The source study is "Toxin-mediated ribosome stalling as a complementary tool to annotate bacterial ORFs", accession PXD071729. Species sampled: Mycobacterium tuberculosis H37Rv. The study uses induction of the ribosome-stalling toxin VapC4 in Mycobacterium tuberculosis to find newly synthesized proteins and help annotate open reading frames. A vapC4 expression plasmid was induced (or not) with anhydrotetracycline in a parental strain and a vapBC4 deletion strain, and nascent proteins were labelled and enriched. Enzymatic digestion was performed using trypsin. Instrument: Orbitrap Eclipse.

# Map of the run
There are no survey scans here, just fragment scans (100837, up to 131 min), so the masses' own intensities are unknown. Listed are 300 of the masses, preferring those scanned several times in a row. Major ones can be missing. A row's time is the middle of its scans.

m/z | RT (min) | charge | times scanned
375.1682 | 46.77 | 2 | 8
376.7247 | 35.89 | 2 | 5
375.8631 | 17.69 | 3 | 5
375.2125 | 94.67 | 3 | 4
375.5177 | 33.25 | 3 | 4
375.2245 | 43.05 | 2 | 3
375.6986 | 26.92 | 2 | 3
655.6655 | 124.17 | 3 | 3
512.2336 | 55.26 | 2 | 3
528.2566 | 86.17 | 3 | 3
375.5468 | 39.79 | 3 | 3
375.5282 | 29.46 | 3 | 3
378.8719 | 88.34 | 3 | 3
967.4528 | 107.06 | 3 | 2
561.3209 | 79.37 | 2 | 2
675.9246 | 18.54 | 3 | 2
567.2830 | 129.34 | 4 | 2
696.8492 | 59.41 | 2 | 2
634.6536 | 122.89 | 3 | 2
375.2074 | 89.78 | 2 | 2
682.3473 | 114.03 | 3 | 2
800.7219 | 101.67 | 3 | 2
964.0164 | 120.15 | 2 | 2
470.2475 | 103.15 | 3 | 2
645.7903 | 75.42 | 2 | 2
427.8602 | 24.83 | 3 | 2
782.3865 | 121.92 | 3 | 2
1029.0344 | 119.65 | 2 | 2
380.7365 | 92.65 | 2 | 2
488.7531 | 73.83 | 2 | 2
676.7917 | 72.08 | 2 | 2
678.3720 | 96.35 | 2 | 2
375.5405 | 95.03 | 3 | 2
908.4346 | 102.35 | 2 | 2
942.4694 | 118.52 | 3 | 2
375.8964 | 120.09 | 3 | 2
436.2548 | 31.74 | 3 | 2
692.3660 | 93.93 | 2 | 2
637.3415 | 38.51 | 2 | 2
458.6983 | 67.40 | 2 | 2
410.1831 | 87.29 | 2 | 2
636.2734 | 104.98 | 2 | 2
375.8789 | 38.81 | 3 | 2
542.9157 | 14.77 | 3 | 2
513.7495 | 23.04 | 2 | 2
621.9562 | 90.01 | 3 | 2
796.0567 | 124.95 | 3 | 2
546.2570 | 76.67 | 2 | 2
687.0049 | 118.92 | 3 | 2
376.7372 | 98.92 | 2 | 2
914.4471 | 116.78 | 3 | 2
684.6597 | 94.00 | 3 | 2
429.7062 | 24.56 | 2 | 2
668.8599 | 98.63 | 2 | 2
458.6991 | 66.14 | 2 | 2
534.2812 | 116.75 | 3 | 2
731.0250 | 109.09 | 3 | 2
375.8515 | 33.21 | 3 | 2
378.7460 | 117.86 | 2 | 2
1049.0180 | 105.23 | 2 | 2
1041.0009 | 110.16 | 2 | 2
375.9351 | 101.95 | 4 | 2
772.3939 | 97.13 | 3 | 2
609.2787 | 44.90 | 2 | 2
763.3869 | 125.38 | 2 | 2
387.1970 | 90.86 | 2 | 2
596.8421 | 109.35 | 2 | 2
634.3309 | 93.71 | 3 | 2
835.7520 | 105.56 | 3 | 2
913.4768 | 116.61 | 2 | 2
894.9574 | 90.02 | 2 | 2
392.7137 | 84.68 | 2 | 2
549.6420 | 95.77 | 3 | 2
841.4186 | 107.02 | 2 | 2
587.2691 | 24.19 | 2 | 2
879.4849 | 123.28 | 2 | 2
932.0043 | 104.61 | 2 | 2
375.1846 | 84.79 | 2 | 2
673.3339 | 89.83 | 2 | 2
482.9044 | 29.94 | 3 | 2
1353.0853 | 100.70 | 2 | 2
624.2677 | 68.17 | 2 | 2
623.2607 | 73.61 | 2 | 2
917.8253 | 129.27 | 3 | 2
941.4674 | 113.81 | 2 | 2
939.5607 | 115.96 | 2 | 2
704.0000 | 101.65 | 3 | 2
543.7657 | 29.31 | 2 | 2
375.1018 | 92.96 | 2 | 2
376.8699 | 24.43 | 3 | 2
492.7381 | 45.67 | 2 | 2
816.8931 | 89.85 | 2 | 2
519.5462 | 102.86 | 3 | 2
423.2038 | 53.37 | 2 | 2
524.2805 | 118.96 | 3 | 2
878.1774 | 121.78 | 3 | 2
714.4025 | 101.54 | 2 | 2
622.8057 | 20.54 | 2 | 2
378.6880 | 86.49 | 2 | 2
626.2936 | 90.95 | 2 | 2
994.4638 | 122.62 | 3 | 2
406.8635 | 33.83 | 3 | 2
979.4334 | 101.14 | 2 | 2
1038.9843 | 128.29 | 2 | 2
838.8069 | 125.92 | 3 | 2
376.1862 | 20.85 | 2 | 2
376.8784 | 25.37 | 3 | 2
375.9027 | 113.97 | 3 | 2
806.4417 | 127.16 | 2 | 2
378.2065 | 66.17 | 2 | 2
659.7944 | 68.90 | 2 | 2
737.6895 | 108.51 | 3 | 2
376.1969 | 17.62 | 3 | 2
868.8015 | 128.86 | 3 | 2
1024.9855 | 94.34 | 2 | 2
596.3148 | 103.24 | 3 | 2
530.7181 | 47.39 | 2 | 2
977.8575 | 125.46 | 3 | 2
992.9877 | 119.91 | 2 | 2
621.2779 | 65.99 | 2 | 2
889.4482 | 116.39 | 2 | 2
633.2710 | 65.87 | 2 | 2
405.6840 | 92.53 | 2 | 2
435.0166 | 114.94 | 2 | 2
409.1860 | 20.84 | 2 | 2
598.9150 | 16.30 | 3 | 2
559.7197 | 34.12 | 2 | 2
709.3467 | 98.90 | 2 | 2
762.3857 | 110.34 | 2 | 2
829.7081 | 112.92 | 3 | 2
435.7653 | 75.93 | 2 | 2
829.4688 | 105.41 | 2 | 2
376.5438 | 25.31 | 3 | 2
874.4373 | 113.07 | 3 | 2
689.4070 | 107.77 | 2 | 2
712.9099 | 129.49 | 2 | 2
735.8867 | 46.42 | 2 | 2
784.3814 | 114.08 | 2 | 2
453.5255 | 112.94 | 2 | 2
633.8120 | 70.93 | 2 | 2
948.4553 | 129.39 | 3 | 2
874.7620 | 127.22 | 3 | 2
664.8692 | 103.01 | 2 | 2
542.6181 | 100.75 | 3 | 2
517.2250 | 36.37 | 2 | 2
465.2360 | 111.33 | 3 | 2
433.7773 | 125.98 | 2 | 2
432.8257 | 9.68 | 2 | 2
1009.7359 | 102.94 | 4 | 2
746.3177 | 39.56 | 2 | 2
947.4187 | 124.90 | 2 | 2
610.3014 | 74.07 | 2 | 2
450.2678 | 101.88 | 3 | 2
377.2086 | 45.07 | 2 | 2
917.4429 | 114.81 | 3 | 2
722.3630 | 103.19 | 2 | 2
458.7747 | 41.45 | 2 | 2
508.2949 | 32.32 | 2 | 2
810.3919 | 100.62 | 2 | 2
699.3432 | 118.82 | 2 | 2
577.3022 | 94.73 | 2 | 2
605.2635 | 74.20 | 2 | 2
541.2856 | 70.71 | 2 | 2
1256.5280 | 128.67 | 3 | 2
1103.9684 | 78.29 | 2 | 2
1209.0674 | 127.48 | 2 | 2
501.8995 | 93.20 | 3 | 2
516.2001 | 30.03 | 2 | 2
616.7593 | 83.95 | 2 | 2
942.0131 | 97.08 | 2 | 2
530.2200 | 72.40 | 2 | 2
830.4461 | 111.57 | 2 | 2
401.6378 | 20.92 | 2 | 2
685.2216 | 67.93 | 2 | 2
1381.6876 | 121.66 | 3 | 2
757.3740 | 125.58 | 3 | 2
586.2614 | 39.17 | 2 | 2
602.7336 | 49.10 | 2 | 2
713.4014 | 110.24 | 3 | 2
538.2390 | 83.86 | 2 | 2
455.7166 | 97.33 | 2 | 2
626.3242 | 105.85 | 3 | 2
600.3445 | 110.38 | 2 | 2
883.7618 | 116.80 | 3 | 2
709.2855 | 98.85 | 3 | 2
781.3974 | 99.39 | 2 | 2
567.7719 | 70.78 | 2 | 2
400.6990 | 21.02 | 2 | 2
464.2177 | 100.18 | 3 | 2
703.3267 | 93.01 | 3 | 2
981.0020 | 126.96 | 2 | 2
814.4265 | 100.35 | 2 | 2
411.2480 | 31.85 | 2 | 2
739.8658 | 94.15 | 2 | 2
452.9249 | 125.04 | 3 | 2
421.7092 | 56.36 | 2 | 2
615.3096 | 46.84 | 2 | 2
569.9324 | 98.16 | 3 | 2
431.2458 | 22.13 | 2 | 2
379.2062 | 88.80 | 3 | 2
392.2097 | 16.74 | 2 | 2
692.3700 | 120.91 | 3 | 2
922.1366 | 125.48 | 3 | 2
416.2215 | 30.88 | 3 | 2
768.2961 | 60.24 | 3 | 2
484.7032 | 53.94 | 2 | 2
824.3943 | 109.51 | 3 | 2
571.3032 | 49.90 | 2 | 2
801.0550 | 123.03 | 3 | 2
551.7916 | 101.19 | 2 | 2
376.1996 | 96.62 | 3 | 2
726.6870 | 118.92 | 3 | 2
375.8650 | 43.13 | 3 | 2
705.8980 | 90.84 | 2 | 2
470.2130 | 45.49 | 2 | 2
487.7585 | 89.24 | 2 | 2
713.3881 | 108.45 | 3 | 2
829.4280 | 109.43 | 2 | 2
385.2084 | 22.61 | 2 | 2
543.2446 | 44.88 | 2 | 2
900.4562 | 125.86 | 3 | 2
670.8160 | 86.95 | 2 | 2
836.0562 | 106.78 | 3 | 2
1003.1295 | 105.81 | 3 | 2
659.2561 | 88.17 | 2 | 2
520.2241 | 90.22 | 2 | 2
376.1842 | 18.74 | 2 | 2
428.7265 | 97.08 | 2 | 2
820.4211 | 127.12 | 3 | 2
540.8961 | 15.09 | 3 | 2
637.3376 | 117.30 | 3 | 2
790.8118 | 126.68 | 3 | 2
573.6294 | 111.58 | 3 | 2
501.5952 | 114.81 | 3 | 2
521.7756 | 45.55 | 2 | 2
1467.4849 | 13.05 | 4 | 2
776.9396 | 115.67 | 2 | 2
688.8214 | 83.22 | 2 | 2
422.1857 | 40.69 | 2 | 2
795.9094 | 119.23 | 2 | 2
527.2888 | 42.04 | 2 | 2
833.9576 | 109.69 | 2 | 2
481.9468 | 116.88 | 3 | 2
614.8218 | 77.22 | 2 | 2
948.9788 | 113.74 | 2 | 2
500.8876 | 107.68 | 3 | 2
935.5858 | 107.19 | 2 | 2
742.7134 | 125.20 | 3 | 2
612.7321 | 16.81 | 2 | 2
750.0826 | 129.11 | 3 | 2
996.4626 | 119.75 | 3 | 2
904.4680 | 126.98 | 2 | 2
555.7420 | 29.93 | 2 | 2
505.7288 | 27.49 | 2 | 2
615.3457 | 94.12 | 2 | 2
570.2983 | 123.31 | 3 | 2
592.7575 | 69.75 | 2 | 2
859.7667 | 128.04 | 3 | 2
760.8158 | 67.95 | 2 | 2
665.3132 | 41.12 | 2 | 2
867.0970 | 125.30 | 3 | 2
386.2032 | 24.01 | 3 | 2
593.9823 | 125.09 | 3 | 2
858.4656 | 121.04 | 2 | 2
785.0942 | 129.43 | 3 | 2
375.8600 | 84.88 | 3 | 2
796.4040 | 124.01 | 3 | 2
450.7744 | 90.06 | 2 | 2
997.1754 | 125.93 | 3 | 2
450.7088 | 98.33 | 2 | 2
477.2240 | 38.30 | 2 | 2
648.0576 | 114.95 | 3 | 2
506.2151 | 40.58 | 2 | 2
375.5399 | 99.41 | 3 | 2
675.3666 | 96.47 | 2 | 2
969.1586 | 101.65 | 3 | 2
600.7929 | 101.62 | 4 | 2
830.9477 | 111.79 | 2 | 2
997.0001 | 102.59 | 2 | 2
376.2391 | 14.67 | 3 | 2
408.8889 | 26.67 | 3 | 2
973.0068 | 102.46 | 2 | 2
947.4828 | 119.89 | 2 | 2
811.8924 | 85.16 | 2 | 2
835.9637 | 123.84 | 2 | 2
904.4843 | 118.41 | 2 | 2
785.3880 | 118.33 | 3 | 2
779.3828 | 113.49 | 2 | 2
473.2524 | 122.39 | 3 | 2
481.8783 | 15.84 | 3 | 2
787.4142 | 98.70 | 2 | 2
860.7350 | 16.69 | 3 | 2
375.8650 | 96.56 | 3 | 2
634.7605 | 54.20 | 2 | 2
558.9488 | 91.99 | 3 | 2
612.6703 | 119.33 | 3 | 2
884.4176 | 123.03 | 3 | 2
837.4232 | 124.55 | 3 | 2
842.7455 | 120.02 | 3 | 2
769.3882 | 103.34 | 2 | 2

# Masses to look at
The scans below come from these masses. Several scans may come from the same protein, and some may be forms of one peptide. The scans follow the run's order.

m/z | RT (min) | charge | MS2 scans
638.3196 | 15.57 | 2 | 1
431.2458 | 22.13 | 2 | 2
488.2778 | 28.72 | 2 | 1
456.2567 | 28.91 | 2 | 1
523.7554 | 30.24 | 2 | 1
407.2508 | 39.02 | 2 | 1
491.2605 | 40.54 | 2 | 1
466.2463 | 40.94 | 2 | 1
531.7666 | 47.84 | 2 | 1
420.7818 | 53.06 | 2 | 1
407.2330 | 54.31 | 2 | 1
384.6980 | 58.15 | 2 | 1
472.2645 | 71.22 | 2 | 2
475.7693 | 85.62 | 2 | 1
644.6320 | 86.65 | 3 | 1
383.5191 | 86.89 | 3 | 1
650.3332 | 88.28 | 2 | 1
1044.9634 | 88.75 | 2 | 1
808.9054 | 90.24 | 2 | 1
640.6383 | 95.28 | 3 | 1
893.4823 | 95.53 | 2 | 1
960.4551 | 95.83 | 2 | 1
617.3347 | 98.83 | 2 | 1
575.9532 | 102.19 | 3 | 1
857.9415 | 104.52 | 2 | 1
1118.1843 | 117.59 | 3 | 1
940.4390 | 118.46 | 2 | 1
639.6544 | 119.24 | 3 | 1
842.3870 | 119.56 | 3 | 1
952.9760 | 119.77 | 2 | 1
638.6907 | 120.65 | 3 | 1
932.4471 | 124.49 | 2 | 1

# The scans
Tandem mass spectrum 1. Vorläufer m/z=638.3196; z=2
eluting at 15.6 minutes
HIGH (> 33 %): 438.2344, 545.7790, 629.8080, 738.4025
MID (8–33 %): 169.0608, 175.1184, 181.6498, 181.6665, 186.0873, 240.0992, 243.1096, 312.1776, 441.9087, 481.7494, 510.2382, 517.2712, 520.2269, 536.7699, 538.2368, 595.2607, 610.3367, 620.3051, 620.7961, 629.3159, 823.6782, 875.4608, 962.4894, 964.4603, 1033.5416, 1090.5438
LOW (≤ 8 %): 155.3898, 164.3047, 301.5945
Annotated peaks:
* 169.06 = b2-NH3
* 175.12 = y1
* 186.09 = b2
* 243.11 = b3
* 312.18 = y2
* 438.23 = y8++
* 481.75 = y9++
* 510.24 = a6
* 517.27 = y10++
* 520.23 = b6-H2O
* 536.77 = y11-H2O++
* 538.24 = b6
* 545.78 = y11++
* 595.26 = b7
* 610.34 = y5
* 629.32 = p-H2O++
* 629.81 = p-NH3++
* 738.40 = y7
* 875.46 = y8
* 962.49 = y9
* 964.46 = b11
* 1033.54 = y10
* 1090.54 = y11
Potential peptides:
1) GQGASHGAQAVHR 0.99

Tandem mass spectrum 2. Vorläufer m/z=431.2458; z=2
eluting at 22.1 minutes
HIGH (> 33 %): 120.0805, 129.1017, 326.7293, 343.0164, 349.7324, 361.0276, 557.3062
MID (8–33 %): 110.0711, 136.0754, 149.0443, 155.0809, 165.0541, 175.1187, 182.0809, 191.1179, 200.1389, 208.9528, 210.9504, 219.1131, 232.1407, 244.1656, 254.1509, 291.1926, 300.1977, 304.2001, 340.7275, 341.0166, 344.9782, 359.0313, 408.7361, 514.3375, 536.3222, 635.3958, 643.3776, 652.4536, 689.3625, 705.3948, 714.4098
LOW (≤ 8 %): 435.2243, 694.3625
Annotated peaks:
* 120.08 = imm. F
* 129.10 = y1-H2O
* 191.12 = a2
* 219.11 = b2
* 244.17 = y2
* 514.34 = y5
* 643.38 = y6
* 714.41 = y7
Potential peptides:
1) FAEAAKPK 0.95

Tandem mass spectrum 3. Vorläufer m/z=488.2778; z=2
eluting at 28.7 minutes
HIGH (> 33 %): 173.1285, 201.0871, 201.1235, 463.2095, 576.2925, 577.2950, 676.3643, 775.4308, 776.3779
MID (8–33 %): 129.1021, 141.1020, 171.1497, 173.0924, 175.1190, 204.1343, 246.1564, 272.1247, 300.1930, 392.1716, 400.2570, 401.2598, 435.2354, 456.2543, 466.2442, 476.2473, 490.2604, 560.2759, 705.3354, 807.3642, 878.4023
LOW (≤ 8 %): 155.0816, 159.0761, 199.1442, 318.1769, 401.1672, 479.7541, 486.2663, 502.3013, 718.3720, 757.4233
Annotated peaks:
* 129.10 = y1-H2O
* 159.08 = TG internal
* 171.15 = VV-CO internal
* 173.13 = a2
* 199.14 = VV internal
* 201.12 = b2
* 204.13 = y2
* 300.19 = b3
* 318.18 = y3
* 476.25 = y5
* 577.30 = y6
* 676.36 = y7
* 757.42 = y8-H2O
* 775.43 = y8
Potential peptides:
1) TVVVTGTNGK 0.99
Probably co-isolated: AEAEIAC[+57.0215]GR/2 at m/z 488.73, with y1 175.12, b2 201.09, b3 272.12, y3 392.17, b4 401.17, y4 463.21, y5 576.29, y6 705.34, y7 776.38

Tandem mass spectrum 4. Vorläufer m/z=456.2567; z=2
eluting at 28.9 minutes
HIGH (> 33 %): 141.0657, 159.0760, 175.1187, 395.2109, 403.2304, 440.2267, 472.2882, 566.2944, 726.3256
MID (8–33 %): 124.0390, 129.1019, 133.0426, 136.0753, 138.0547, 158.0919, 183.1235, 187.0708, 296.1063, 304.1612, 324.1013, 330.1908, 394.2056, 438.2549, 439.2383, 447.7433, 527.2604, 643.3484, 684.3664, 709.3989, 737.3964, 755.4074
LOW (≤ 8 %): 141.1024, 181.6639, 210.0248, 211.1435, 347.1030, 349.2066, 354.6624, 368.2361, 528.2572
Annotated peaks:
* 158.09 = y1-NH3
* 175.12 = y1
* 368.24 = y3-NH3
* 440.23 = b4
* 447.74 = p-NH3++
* 472.29 = y4
* 527.26 = b5
* 684.37 = y6
* 709.40 = a7
* 737.40 = b7
* 755.41 = y7
Potential peptides:
1) RAPDSPLR 0.99
Probably co-isolated: GEC[+57.0215]YVER/2 at m/z 456.70, with b2 187.07, y2 304.16, b3 347.10, y3 403.23, y4 566.29, y5 726.33

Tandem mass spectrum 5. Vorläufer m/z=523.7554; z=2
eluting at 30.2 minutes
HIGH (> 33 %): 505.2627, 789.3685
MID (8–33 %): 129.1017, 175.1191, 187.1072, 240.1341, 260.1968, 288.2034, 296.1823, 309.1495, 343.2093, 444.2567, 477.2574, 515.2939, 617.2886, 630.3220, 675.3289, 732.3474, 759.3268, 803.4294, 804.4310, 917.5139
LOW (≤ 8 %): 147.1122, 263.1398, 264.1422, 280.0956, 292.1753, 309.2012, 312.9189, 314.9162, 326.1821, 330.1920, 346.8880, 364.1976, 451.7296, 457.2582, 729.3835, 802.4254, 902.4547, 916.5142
Annotated peaks:
* 175.12 = y1
* 240.13 = b3-H2O
* 326.18 = y3-NH3
* 343.21 = y3
* 444.26 = y4
* 451.73 = y9++
* 515.29 = y5
* 675.33 = y6
* 732.35 = y7
* 789.37 = y8
* 902.45 = y9
Potential peptides:
1) GSIGGC[+57.0215]ATPAR 0.99

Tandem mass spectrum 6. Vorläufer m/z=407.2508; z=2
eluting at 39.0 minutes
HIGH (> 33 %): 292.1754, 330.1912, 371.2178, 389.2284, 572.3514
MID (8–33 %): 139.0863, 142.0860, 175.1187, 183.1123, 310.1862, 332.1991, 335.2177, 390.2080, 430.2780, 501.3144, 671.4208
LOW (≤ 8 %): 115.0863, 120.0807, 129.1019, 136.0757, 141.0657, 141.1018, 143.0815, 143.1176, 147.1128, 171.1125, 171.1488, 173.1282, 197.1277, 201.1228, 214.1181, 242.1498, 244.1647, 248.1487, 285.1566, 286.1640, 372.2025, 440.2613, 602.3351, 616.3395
Annotated peaks:
* 115.09 = a2
* 143.08 = b2
* 175.12 = y1
* 242.15 = b3
* 430.28 = y4
* 501.31 = y5
* 572.35 = y6
* 671.42 = y7
Potential peptides:
1) AAVAAAAIR 0.99

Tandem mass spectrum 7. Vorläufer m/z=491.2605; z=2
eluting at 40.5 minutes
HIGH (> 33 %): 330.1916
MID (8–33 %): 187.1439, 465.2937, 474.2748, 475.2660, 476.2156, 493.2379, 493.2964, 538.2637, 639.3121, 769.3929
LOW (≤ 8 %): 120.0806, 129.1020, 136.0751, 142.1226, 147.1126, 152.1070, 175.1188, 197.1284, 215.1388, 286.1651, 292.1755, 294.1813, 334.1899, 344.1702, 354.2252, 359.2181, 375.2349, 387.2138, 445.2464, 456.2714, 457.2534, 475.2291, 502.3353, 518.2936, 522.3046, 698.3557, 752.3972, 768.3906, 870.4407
Annotated peaks: no assignments
Potential peptides: no peptide assigned

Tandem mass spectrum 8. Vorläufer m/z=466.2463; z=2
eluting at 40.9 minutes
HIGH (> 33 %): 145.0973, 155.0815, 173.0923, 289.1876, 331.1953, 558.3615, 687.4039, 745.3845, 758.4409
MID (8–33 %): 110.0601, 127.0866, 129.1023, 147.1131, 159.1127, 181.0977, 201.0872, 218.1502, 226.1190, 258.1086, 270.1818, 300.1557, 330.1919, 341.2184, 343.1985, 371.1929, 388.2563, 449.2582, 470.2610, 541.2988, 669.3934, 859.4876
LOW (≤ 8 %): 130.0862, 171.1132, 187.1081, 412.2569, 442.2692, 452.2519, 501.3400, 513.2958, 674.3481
Annotated peaks:
* 159.11 = a2
* 187.11 = b2
* 541.30 = y5-H2O
* 674.35 = y6
* 745.38 = y7
Potential peptides:
1) SVADDVVAR 0.90
Probably co-isolated: ATAEGLVAAK/2 at m/z 465.77, with y1 147.11, b2 173.09, y2 218.15, y3 289.19, y4 388.26, y5 501.34, y6 558.36, y7 687.40, y8 758.44, y9 859.49

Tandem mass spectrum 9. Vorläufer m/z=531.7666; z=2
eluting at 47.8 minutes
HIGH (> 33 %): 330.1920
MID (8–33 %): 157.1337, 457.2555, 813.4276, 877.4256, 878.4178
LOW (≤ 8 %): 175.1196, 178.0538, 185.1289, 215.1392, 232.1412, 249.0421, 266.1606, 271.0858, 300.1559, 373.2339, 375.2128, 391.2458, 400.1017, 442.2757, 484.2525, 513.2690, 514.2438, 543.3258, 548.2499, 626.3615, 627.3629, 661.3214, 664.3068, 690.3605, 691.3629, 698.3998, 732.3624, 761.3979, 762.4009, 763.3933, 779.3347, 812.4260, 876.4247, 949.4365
Annotated peaks:
* 157.13 = a2
* 175.12 = y1
* 185.13 = b2
* 664.31 = y5
* 779.33 = y6
* 878.42 = y7
* 949.44 = y8
Potential peptides:
1) LAVDEVC[+57.0215]TR 0.99
Probably co-isolated: AIDAM[+15.9949]TPIGR/2 at m/z 530.78, with y2 232.14, b3 300.16, y4 442.28, y5 543.33, y6 690.36, y7 761.40, y8 876.42

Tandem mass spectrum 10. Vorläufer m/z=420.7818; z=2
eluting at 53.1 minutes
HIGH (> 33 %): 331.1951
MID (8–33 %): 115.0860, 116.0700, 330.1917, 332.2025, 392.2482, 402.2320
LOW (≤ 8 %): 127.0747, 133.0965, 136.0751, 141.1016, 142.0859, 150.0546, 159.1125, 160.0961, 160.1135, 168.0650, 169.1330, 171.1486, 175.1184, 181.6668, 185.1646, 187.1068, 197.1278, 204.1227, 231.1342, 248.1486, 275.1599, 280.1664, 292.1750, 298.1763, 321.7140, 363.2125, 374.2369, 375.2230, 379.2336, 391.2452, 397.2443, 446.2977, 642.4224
Annotated peaks:
* 171.15 = a2
* 321.71 = y6++
* 446.30 = y4
* 642.42 = y6
Potential peptides:
1) VVPVTVVK 0.90

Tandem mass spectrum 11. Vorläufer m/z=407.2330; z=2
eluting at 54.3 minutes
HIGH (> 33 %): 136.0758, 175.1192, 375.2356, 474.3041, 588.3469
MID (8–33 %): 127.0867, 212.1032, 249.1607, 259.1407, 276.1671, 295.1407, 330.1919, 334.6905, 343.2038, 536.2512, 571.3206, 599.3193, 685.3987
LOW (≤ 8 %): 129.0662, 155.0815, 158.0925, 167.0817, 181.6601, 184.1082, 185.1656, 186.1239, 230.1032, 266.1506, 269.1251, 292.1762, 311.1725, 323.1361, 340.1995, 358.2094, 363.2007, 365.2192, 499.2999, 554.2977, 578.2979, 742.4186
Annotated peaks:
* 127.09 = GP-CO internal
* 129.07 = b2
* 155.08 = GP internal
* 158.09 = y1-NH3
* 175.12 = y1
* 184.11 = PN-CO internal
* 212.10 = PN internal
* 259.14 = y2-NH3
* 269.13 = GPN internal
* 276.17 = y2
* 311.17 = PNV internal
* 323.14 = b4-NH3
* 334.69 = y6-NH3++
* 343.20 = y6++
* 358.21 = y3-NH3
* 363.20 = y7-NH3++
* 375.24 = y3
* 474.30 = y4
* 571.32 = y5-NH3
* 588.35 = y5
* 685.40 = y6
* 742.42 = y7
Potential peptides:
1) AGPNVVTR 0.99

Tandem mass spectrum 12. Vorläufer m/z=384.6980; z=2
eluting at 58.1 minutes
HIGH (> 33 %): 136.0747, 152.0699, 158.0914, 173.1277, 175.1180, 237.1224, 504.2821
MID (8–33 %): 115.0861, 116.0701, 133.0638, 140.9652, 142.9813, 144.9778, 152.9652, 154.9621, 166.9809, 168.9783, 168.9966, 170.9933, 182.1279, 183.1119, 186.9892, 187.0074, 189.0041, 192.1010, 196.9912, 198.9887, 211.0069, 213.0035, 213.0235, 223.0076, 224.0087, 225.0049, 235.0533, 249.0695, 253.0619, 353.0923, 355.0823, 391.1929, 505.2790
Annotated peaks: no assignments
Potential peptides: unidentified

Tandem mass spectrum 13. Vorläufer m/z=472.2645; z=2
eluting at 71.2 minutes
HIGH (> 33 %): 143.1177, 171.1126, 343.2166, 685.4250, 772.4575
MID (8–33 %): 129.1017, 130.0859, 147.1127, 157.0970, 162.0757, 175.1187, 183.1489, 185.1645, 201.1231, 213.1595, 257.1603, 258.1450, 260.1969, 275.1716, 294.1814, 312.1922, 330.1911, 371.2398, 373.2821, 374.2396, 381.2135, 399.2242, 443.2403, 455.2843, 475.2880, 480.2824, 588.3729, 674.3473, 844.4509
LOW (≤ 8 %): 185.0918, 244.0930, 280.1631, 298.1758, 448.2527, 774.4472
Annotated peaks:
* 129.10 = a2
* 157.10 = b2
* 175.12 = y1
* 257.16 = y2-NH3
* 371.24 = y3
* 674.35 = y6
* 844.45 = y8
Potential peptides:
1) VGISTDPVR 0.90
Probably co-isolated: AVSPLTVQK/2 at m/z 471.78, with y1 147.11, b2 171.11, b3 258.15, y2 275.17, y3 374.24, y4 475.29, y5 588.37, y6 685.43, y7 772.46

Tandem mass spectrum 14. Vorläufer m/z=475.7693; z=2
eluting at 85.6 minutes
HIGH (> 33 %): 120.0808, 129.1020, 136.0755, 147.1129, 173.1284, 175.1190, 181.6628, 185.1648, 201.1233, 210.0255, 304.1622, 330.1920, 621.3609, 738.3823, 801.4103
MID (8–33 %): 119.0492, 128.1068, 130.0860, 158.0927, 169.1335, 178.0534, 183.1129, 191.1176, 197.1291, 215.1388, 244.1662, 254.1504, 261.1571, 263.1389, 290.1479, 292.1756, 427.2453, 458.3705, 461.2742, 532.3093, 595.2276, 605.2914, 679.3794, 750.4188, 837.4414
Annotated peaks:
* 120.08 = imm. F
* 129.10 = y1-H2O
* 130.09 = y1-NH3
* 147.11 = y1
* 173.13 = a2
* 183.11 = b2-H2O
* 201.12 = b2
* 244.17 = a3
* 254.15 = b3-H2O
* 261.16 = y2
* 461.27 = y4
* 532.31 = y5
* 679.38 = y6
* 750.42 = y7
Potential peptides:
1) VTAFASLNK 0.99

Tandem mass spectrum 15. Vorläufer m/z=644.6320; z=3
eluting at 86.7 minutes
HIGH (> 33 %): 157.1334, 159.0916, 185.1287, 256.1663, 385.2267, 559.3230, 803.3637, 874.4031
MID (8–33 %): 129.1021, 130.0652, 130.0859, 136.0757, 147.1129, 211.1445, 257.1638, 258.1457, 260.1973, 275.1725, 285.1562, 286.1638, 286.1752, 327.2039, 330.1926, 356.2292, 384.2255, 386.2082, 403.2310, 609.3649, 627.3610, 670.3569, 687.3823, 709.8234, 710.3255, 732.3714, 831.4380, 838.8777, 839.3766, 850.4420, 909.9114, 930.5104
Annotated peaks:
* 129.10 = y1-H2O
* 130.09 = y1-NH3
* 136.08 = imm. Y
* 147.11 = y1
* 157.13 = a2
* 159.09 = imm. W
* 185.13 = b2
* 256.17 = b3
* 257.16 = y2-H2O
* 258.15 = y2-NH3
* 275.17 = y2
* 285.16 = QGV internal
* 327.20 = b4
* 386.21 = y3-NH3
* 403.23 = y3
* 559.32 = y5
* 670.36 = y6-NH3
* 687.38 = y6
* 838.88 = y16++
* 839.38 = y16++ isotope
* 850.44 = y7
* 909.91 = y18++
Potential peptides:
1) LAAAWGGSGSEAYQGVQQK + an aluminium ion in place of three protons (+23.958 Da) (site open) 0.90

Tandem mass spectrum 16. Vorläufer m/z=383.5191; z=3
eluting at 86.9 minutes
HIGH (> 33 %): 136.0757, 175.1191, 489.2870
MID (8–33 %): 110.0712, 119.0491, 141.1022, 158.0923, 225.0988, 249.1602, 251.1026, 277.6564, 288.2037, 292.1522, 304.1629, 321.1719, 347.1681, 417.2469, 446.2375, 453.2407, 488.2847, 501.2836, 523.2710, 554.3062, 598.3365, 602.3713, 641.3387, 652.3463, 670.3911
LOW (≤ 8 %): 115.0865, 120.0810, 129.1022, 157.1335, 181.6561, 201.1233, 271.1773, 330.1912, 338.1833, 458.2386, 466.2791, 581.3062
Annotated peaks: no assignments
Potential peptides: none found

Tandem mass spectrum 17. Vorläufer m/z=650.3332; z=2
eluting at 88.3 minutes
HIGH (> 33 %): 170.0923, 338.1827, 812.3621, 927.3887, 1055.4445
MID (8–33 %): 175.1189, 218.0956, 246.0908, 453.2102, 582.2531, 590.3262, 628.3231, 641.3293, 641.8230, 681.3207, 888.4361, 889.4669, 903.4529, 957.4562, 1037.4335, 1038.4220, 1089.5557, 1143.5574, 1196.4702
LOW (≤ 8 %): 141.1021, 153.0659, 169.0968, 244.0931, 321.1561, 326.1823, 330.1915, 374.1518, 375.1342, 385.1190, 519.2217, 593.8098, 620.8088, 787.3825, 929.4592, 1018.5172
Annotated peaks:
* 175.12 = y1
* 326.18 = y3-NH3
* 641.33 = p-H2O++
* 641.82 = p-NH3++
* 929.46 = a10
* 957.46 = b10
* 1143.56 = y12
Potential peptides:
1) RPGSIGGC[+57.0215]ATPAR 0.90
Probably co-isolated: NMQDMVEDYR/2 at m/z 650.77, with b2 246.09, y2 338.18, b3 374.15, y3 453.21, y4 582.25, y5 681.32, y6 812.36, y7 927.39, y8 1055.44

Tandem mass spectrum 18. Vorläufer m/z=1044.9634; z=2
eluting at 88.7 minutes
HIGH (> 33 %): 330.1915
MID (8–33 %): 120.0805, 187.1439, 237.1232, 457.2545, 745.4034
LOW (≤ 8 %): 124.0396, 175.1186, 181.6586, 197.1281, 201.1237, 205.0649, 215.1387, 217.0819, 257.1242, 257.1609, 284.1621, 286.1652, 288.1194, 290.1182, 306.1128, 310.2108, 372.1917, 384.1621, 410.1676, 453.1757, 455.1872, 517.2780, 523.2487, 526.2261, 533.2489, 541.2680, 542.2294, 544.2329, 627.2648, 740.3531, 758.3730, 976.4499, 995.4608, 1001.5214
Annotated peaks:
* 120.08 = imm. F
* 187.14 = a2
* 197.13 = b2-H2O
* 215.14 = b2
* 237.12 = y2
* 257.12 = AGQ internal
* 284.16 = b3-H2O
* 288.12 = SEA internal
* 290.12 = AM[+15.9949]A internal
* 306.11 = M[+15.9949]AS internal
* 526.23 = y5
* 541.27 = b6-H2O
* 740.35 = b8-H2O
* 758.37 = b8
* 976.45 = b10
Potential peptides:
1) TISEAGQAM[+15.9949]ASTEGNVTGMFA 0.70
2) TISEAGQAMASTEGNVTGM[+15.9949]FA 0.20
The fragments leave the site open.

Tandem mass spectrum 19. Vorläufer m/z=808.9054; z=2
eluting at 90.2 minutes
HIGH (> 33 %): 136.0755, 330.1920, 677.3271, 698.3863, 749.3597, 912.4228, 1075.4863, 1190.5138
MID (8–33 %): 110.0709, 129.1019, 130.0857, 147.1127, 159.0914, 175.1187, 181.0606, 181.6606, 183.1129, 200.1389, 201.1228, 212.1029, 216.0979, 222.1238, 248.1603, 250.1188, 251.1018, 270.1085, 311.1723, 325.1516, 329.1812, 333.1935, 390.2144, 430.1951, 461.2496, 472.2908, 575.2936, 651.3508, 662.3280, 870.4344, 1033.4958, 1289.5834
Annotated peaks:
* 136.08 = imm. Y
* 175.12 = y1
* 183.11 = b2-H2O
* 201.12 = b2
* 472.29 = y4
* 698.39 = y6
* 870.43 = y8
* 1033.50 = y9
Potential peptides:
1) LSGPDIYGDPEPVTR as its M+1 isotope 0.90
Probably co-isolated: ISQVDYYSSNAGWK/2 at m/z 809.38, with y1 147.11, b3 329.18, y2 333.19, y3 390.21, y4 461.25, y5 575.29, y6 662.33, y7 749.36, y8 912.42, y9 1075.49, y10 1190.51, y11 1289.58

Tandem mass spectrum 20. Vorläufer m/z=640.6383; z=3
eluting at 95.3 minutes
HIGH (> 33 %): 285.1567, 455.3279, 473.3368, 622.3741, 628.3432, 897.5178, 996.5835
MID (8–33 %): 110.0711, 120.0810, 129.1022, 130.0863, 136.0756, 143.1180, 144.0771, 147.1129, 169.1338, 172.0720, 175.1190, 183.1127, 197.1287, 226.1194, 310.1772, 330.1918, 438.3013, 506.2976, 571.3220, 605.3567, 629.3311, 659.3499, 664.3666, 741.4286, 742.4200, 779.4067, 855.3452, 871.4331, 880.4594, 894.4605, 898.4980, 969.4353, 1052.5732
Annotated peaks:
* 120.08 = imm. F
* 175.12 = y1
* 659.35 = y6
* 871.43 = y8
Potential peptides:
1) TGDTVADFELPDQTGTPR 0.60
2) anything else 0.40
Probably co-isolated: NGIVGVIGPNGVGK/2 at m/z 640.87, with y1 147.11, b2 172.07, b3 285.16, y6 571.32, y7 628.34, y8 741.43, y10 897.52, y11 996.58

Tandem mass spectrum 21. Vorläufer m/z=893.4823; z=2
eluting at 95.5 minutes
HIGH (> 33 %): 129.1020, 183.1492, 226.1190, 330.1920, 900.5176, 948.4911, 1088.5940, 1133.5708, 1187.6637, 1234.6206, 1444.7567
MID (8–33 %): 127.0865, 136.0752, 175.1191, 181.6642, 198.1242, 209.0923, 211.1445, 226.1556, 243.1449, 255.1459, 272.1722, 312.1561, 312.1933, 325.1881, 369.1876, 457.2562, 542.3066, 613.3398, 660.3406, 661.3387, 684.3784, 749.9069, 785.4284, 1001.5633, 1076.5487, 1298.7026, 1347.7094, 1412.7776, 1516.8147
Annotated peaks:
* 136.08 = imm. Y
* 175.12 = y1
* 255.15 = y2-NH3
* 272.17 = y2
* 312.19 = PLT internal
* 325.19 = b3-NH3
* 369.19 = y3-NH3
* 542.31 = y5
* 613.34 = y6
* 660.34 = PLTGQY internal
* 684.38 = y7
* 785.43 = y8
* 948.49 = y9
* 1076.55 = y10
* 1133.57 = y11
* 1234.62 = y12
* 1347.71 = y13
* 1444.76 = y14
Potential peptides:
1) VNKPLTGQYTAAGVNPR 0.99

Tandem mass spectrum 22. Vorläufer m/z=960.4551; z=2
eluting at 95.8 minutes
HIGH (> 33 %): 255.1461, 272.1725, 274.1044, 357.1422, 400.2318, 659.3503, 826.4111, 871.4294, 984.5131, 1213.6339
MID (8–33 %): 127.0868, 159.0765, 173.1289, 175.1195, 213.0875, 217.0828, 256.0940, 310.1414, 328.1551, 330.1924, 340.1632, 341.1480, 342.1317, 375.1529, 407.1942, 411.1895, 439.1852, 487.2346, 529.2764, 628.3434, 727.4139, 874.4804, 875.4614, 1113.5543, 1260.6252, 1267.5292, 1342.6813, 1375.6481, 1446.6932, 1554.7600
Annotated peaks:
* 159.08 = b2
* 175.12 = y1
* 213.09 = PD internal
* 217.08 = DT internal
* 255.15 = y2-NH3
* 256.09 = b3-H2O
* 272.17 = y2
* 274.10 = b3
* 341.15 = PDQ internal
* 357.14 = b4-H2O
* 375.15 = b4
* 659.35 = y6
* 871.43 = y8
* 984.51 = y9
* 1113.55 = y10
* 1260.63 = y11
* 1375.65 = y12
* 1446.69 = y13
Potential peptides:
1) TGDTVADFELPDQTGTPR 0.99

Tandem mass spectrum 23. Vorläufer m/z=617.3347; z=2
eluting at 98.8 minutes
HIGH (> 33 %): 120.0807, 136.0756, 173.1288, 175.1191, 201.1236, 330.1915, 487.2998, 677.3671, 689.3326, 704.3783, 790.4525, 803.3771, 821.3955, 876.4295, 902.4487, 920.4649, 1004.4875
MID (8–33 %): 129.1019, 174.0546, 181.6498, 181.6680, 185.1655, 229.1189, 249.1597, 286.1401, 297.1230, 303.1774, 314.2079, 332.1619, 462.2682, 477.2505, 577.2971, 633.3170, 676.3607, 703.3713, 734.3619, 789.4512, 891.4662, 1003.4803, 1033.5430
Annotated peaks:
* 173.13 = a2
* 175.12 = y1
* 201.12 = b2
* 314.21 = b3
* 633.32 = y6
* 734.36 = y7
* 803.38 = y8-H2O
* 821.40 = y8
* 902.45 = y9-H2O
* 920.46 = y9
* 1033.54 = y10
Potential peptides:
1) SLLVSTGLAC[+57.0215]GR 0.98

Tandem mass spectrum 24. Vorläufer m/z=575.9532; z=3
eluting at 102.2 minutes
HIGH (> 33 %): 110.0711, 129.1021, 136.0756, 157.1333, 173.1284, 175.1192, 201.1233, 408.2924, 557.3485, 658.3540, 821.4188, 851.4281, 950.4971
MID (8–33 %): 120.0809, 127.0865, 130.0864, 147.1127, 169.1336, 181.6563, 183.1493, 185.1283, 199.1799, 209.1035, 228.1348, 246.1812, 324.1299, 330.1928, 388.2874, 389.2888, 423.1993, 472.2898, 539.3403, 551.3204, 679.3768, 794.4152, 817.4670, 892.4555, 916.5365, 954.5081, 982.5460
Annotated peaks:
* 136.08 = imm. Y
* 175.12 = y1
* 228.13 = y4-NH3++
* 472.29 = y4
* 658.35 = y6
* 821.42 = y7
* 892.46 = y8
Potential peptides:
1) DGYSAVQLAYGEISPR 0.90

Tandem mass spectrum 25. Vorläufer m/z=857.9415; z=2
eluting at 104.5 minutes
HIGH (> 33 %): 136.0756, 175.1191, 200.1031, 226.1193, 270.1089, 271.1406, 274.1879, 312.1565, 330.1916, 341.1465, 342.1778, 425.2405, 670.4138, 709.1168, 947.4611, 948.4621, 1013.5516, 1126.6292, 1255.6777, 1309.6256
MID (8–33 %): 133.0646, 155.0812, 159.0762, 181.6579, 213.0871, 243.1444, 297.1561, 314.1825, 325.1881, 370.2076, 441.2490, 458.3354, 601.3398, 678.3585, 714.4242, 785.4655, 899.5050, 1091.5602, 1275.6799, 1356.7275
Annotated peaks:
* 159.08 = a2
* 175.12 = y1
* 270.11 = b3-H2O
* 341.15 = b4-H2O
* 342.18 = LNN internal
* 601.34 = y5
* 714.42 = y6
* 785.47 = y7
* 899.51 = y8
* 1013.55 = y9
* 1126.63 = y10
* 1255.68 = y11
* 1356.73 = y12
Potential peptides:
1) DATATELNNALQNLAR 0.99

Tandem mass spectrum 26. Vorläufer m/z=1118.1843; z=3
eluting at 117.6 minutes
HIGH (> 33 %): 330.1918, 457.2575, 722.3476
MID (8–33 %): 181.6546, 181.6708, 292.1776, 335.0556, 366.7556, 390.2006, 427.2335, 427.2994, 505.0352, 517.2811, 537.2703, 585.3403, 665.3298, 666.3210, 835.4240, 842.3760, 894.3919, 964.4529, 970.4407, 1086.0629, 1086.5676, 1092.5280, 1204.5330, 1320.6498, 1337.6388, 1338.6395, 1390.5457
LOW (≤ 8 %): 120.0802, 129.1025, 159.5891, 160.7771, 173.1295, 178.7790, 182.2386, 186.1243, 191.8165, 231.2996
Annotated peaks:
* 120.08 = imm. F
* 129.10 = y1-H2O
* 390.20 = y4
* 537.27 = y5
* 665.33 = y7
* 722.35 = y8
* 835.42 = y9
* 842.38 = b7
* 970.44 = b8
* 1092.53 = y12
* 1337.64 = y15
* 1338.64 = y15 isotope
Potential peptides:
1) EAEHFLDQSDC[+57.0215]GIANVNIGTSGAEIGGAFGGEK as its M+2 isotope 0.85
2) anything else 0.15

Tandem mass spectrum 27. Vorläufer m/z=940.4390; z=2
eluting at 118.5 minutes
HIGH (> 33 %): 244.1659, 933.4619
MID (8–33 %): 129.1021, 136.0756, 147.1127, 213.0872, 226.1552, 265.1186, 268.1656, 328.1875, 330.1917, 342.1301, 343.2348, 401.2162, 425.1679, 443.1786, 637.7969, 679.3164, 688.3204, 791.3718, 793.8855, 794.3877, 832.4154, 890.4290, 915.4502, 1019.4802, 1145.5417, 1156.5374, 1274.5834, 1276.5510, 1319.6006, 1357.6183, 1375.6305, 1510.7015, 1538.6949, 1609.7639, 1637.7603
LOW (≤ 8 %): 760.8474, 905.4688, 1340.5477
Annotated peaks:
* 136.08 = imm. Y
* 265.12 = a2
* 401.22 = y3
* 791.37 = y6
* 793.89 = y13++
* 794.39 = y13++ isotope
* 890.43 = y7
* 1019.48 = y8
* 1156.54 = y9
* 1319.60 = y10
Potential peptides:
1) EYPGLYHEVFNEPER as its M+1 isotope 0.90

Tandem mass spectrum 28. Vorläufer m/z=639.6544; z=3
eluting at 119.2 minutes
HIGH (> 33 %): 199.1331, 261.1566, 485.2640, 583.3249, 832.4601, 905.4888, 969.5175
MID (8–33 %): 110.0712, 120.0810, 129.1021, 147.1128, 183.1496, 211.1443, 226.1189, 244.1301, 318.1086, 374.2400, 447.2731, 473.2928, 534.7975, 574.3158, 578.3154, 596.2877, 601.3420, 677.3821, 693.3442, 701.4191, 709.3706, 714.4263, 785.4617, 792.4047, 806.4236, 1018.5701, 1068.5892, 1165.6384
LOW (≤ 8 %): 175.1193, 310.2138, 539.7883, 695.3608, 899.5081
Annotated peaks:
* 175.12 = y1
* 318.11 = b2
* 601.34 = y5
* 714.43 = y6
* 785.46 = y7
* 899.51 = y8
Potential peptides:
1) W[+15.9949]DATATELNNALQNLAR 0.40
2) anything else 0.60

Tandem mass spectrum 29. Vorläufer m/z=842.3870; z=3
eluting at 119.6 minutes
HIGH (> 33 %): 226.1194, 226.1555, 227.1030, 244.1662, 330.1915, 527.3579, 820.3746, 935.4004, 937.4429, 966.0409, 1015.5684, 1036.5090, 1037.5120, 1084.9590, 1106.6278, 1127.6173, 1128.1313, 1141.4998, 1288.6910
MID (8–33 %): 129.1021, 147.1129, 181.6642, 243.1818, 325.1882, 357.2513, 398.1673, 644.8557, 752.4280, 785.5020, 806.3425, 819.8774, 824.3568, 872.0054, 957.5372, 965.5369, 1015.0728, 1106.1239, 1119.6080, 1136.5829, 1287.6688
Annotated peaks: no assignments
Potential peptides: no reliable match

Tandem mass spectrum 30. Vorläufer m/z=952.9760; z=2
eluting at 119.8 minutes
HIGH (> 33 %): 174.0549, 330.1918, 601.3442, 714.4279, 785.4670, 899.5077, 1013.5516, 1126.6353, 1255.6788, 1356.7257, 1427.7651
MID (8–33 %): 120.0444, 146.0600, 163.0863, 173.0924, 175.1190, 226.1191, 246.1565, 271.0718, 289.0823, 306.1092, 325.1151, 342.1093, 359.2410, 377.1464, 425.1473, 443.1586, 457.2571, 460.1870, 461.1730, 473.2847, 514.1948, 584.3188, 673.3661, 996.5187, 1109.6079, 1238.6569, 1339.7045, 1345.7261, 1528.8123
Relative to scan 25, the neutral mass is about 190.07 Da heavier. The peaks in common include scan 25's y5, y6, y7, y8, y9, y10, y11 and y12.
Annotated peaks:
* 163.09 = a1
* 173.09 = AT internal
* 175.12 = y1
* 246.16 = y2
* 306.11 = b2
* 359.24 = y3
* 377.15 = b3
* 460.19 = b4-H2O
* 473.28 = y4
* 584.32 = y5-NH3
* 601.34 = y5
* 714.43 = y6
* 785.47 = y7
* 899.51 = y8
* 996.52 = y9-NH3
* 1013.55 = y9
* 1109.61 = y10-NH3
* 1126.64 = y10
* 1238.66 = y11-NH3
* 1255.68 = y11
* 1339.70 = y12-NH3
* 1356.73 = y12
* 1427.77 = y13
* 1528.81 = y14
Potential peptides:
1) W[+3.9949]DATATELNNALQNLAR 0.90

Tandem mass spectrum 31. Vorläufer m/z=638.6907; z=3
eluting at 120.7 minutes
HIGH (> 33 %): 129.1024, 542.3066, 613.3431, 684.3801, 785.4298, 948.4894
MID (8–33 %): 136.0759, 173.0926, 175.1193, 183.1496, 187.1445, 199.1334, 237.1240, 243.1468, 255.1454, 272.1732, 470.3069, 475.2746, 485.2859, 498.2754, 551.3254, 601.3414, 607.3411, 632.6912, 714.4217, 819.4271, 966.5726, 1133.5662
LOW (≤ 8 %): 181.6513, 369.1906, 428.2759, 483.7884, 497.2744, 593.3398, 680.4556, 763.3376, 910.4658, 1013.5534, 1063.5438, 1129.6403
Against scan 21, the neutral mass is about 128.10 Da heavier. The peaks in common include scan 21's y1, y2, y5, y6, y7, y8, y9 and y11.
Annotated peaks:
* 136.08 = imm. Y
* 173.09 = TA internal
* 175.12 = y1
* 243.15 = y4++
* 255.15 = y2-NH3
* 272.17 = y2
* 369.19 = y3-NH3
* 470.31 = b4
* 475.27 = b9-NH3++
* 483.79 = b9++
* 485.29 = y4
* 497.27 = PLTGQ internal
* 542.31 = y5
* 607.34 = b11-NH3++
* 613.34 = y6
* 632.69 = p-H2O+++
* 680.46 = b6
* 684.38 = y7
* 785.43 = y8
* 948.49 = y9
* 966.57 = b9
* 1129.64 = b10
* 1133.57 = y11
Potential peptides:
1) KVNKPLTGQYTAAGVNPR 0.99

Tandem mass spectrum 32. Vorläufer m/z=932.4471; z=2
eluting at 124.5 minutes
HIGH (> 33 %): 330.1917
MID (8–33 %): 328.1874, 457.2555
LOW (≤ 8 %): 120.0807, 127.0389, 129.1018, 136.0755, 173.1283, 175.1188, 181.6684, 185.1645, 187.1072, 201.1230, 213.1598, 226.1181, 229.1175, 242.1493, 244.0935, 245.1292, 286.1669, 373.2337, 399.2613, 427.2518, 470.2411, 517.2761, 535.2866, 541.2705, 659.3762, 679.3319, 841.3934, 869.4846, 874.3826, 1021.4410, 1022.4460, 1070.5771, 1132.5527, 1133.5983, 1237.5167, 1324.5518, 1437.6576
Annotated peaks:
* 120.08 = imm. F
* 129.10 = y1-H2O
* 185.16 = a2
* 213.16 = b2
* 328.19 = b3
* 399.26 = a4
* 427.25 = b4
* 470.24 = y4
* 541.27 = y5
* 874.38 = y8
* 1021.44 = y9
* 1022.45 = y9 isotope
* 1237.52 = y11
* 1324.55 = y12
* 1437.66 = y13
Potential peptides:
1) VLDVISSEFSMDAHADK 0.99

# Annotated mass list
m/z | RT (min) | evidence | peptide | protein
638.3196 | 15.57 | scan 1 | GQGASHGAQAVHR | rplC
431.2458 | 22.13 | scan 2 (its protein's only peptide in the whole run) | FAEAAKPK | purU (rests on one peptide)
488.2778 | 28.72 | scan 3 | TVVVTGTNGK | murT
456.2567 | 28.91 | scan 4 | RAPDSPLR | mak
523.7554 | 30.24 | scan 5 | GSIGGC[+57.0215]ATPAR | rplC
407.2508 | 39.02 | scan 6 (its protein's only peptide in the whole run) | AAVAAAAIR | vapC20 (rests on one peptide)
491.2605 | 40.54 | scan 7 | unassigned | -
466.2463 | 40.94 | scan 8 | SVADDVVAR | pcd
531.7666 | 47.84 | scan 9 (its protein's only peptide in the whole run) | LAVDEVC[+57.0215]TR | rsbW (rests on one peptide)
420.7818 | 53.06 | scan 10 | VVPVTVVK | rplC
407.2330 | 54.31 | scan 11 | AGPNVVTR | rplC
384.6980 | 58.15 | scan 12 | unassigned | -
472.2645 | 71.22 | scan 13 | VGISTDPVR | bcpB
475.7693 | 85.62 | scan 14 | VTAFASLNK | dnaA
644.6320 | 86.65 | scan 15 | LAAAWGGSGSEAYQGVQQK, carrying an aluminium ion in place of three protons (+23.958 Da) at an undetermined site | esxA
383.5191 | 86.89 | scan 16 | unassigned | -
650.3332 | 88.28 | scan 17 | RPGSIGGC[+57.0215]ATPAR | rplC
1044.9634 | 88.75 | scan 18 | TISEAGQAM[+15.9949]ASTEGNVTGMFA (site uncertain) | esxA
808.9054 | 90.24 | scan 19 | LSGPDIYGDPEPVTR as its M+1 isotope | Rv3671c
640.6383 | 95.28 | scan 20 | TGDTVADFELPDQTGTPR (uncertain) | bcpB, if the peptide is right
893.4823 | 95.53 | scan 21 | VNKPLTGQYTAAGVNPR | rplC
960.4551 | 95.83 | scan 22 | TGDTVADFELPDQTGTPR | bcpB
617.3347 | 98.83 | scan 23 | SLLVSTGLAC[+57.0215]GR | ftsK
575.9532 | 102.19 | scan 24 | DGYSAVQLAYGEISPR | rplC
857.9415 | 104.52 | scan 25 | DATATELNNALQNLAR | esxA
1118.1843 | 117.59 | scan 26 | EAEHFLDQSDC[+57.0215]GIANVNIGTSGAEIGGAFGGEK as its M+2 isotope | pcd
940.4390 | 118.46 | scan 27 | EYPGLYHEVFNEPER as its M+1 isotope | Rv0183
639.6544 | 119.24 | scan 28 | W[+15.9949]DATATELNNALQNLAR (only a guess) | esxA, if the peptide is right
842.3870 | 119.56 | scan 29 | unassigned | -
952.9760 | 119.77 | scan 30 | W[+3.9949]DATATELNNALQNLAR | esxA
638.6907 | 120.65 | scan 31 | KVNKPLTGQYTAAGVNPR | rplC
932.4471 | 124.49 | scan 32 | VLDVISSEFSMDAHADK | bcpB

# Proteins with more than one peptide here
- Scans 1, 5, 10, 11, 17, 21, 24 and 31: 8 peptides of Large ribosomal subunit protein uL3 (rplC, P9WH87). These scans cover residues 23-38, 45-78 and 134-159 of its 217 residues.
- Scans 8 and 26: 2 peptides of aldehyde dehydrogenase (NAD(+)) (pcd, L7N650). These scans cover residues 297-305 and 423-455 of its 494 residues.
- Scans 13, 22 and 32: 3 peptides of Putative peroxiredoxin Rv1608c (bcpB, P9WID9). These scans cover residues 3-20, 66-74 and 127-143 of its 154 residues. Scan 20 may belong here too.
- Scans 15, 18, 25 and 30: 4 peptides of 6 kDa early secretory antigenic target (esxA, P9WNK7). These scans cover residues 39-95 of its 95 residues. Scan 28 may belong here too.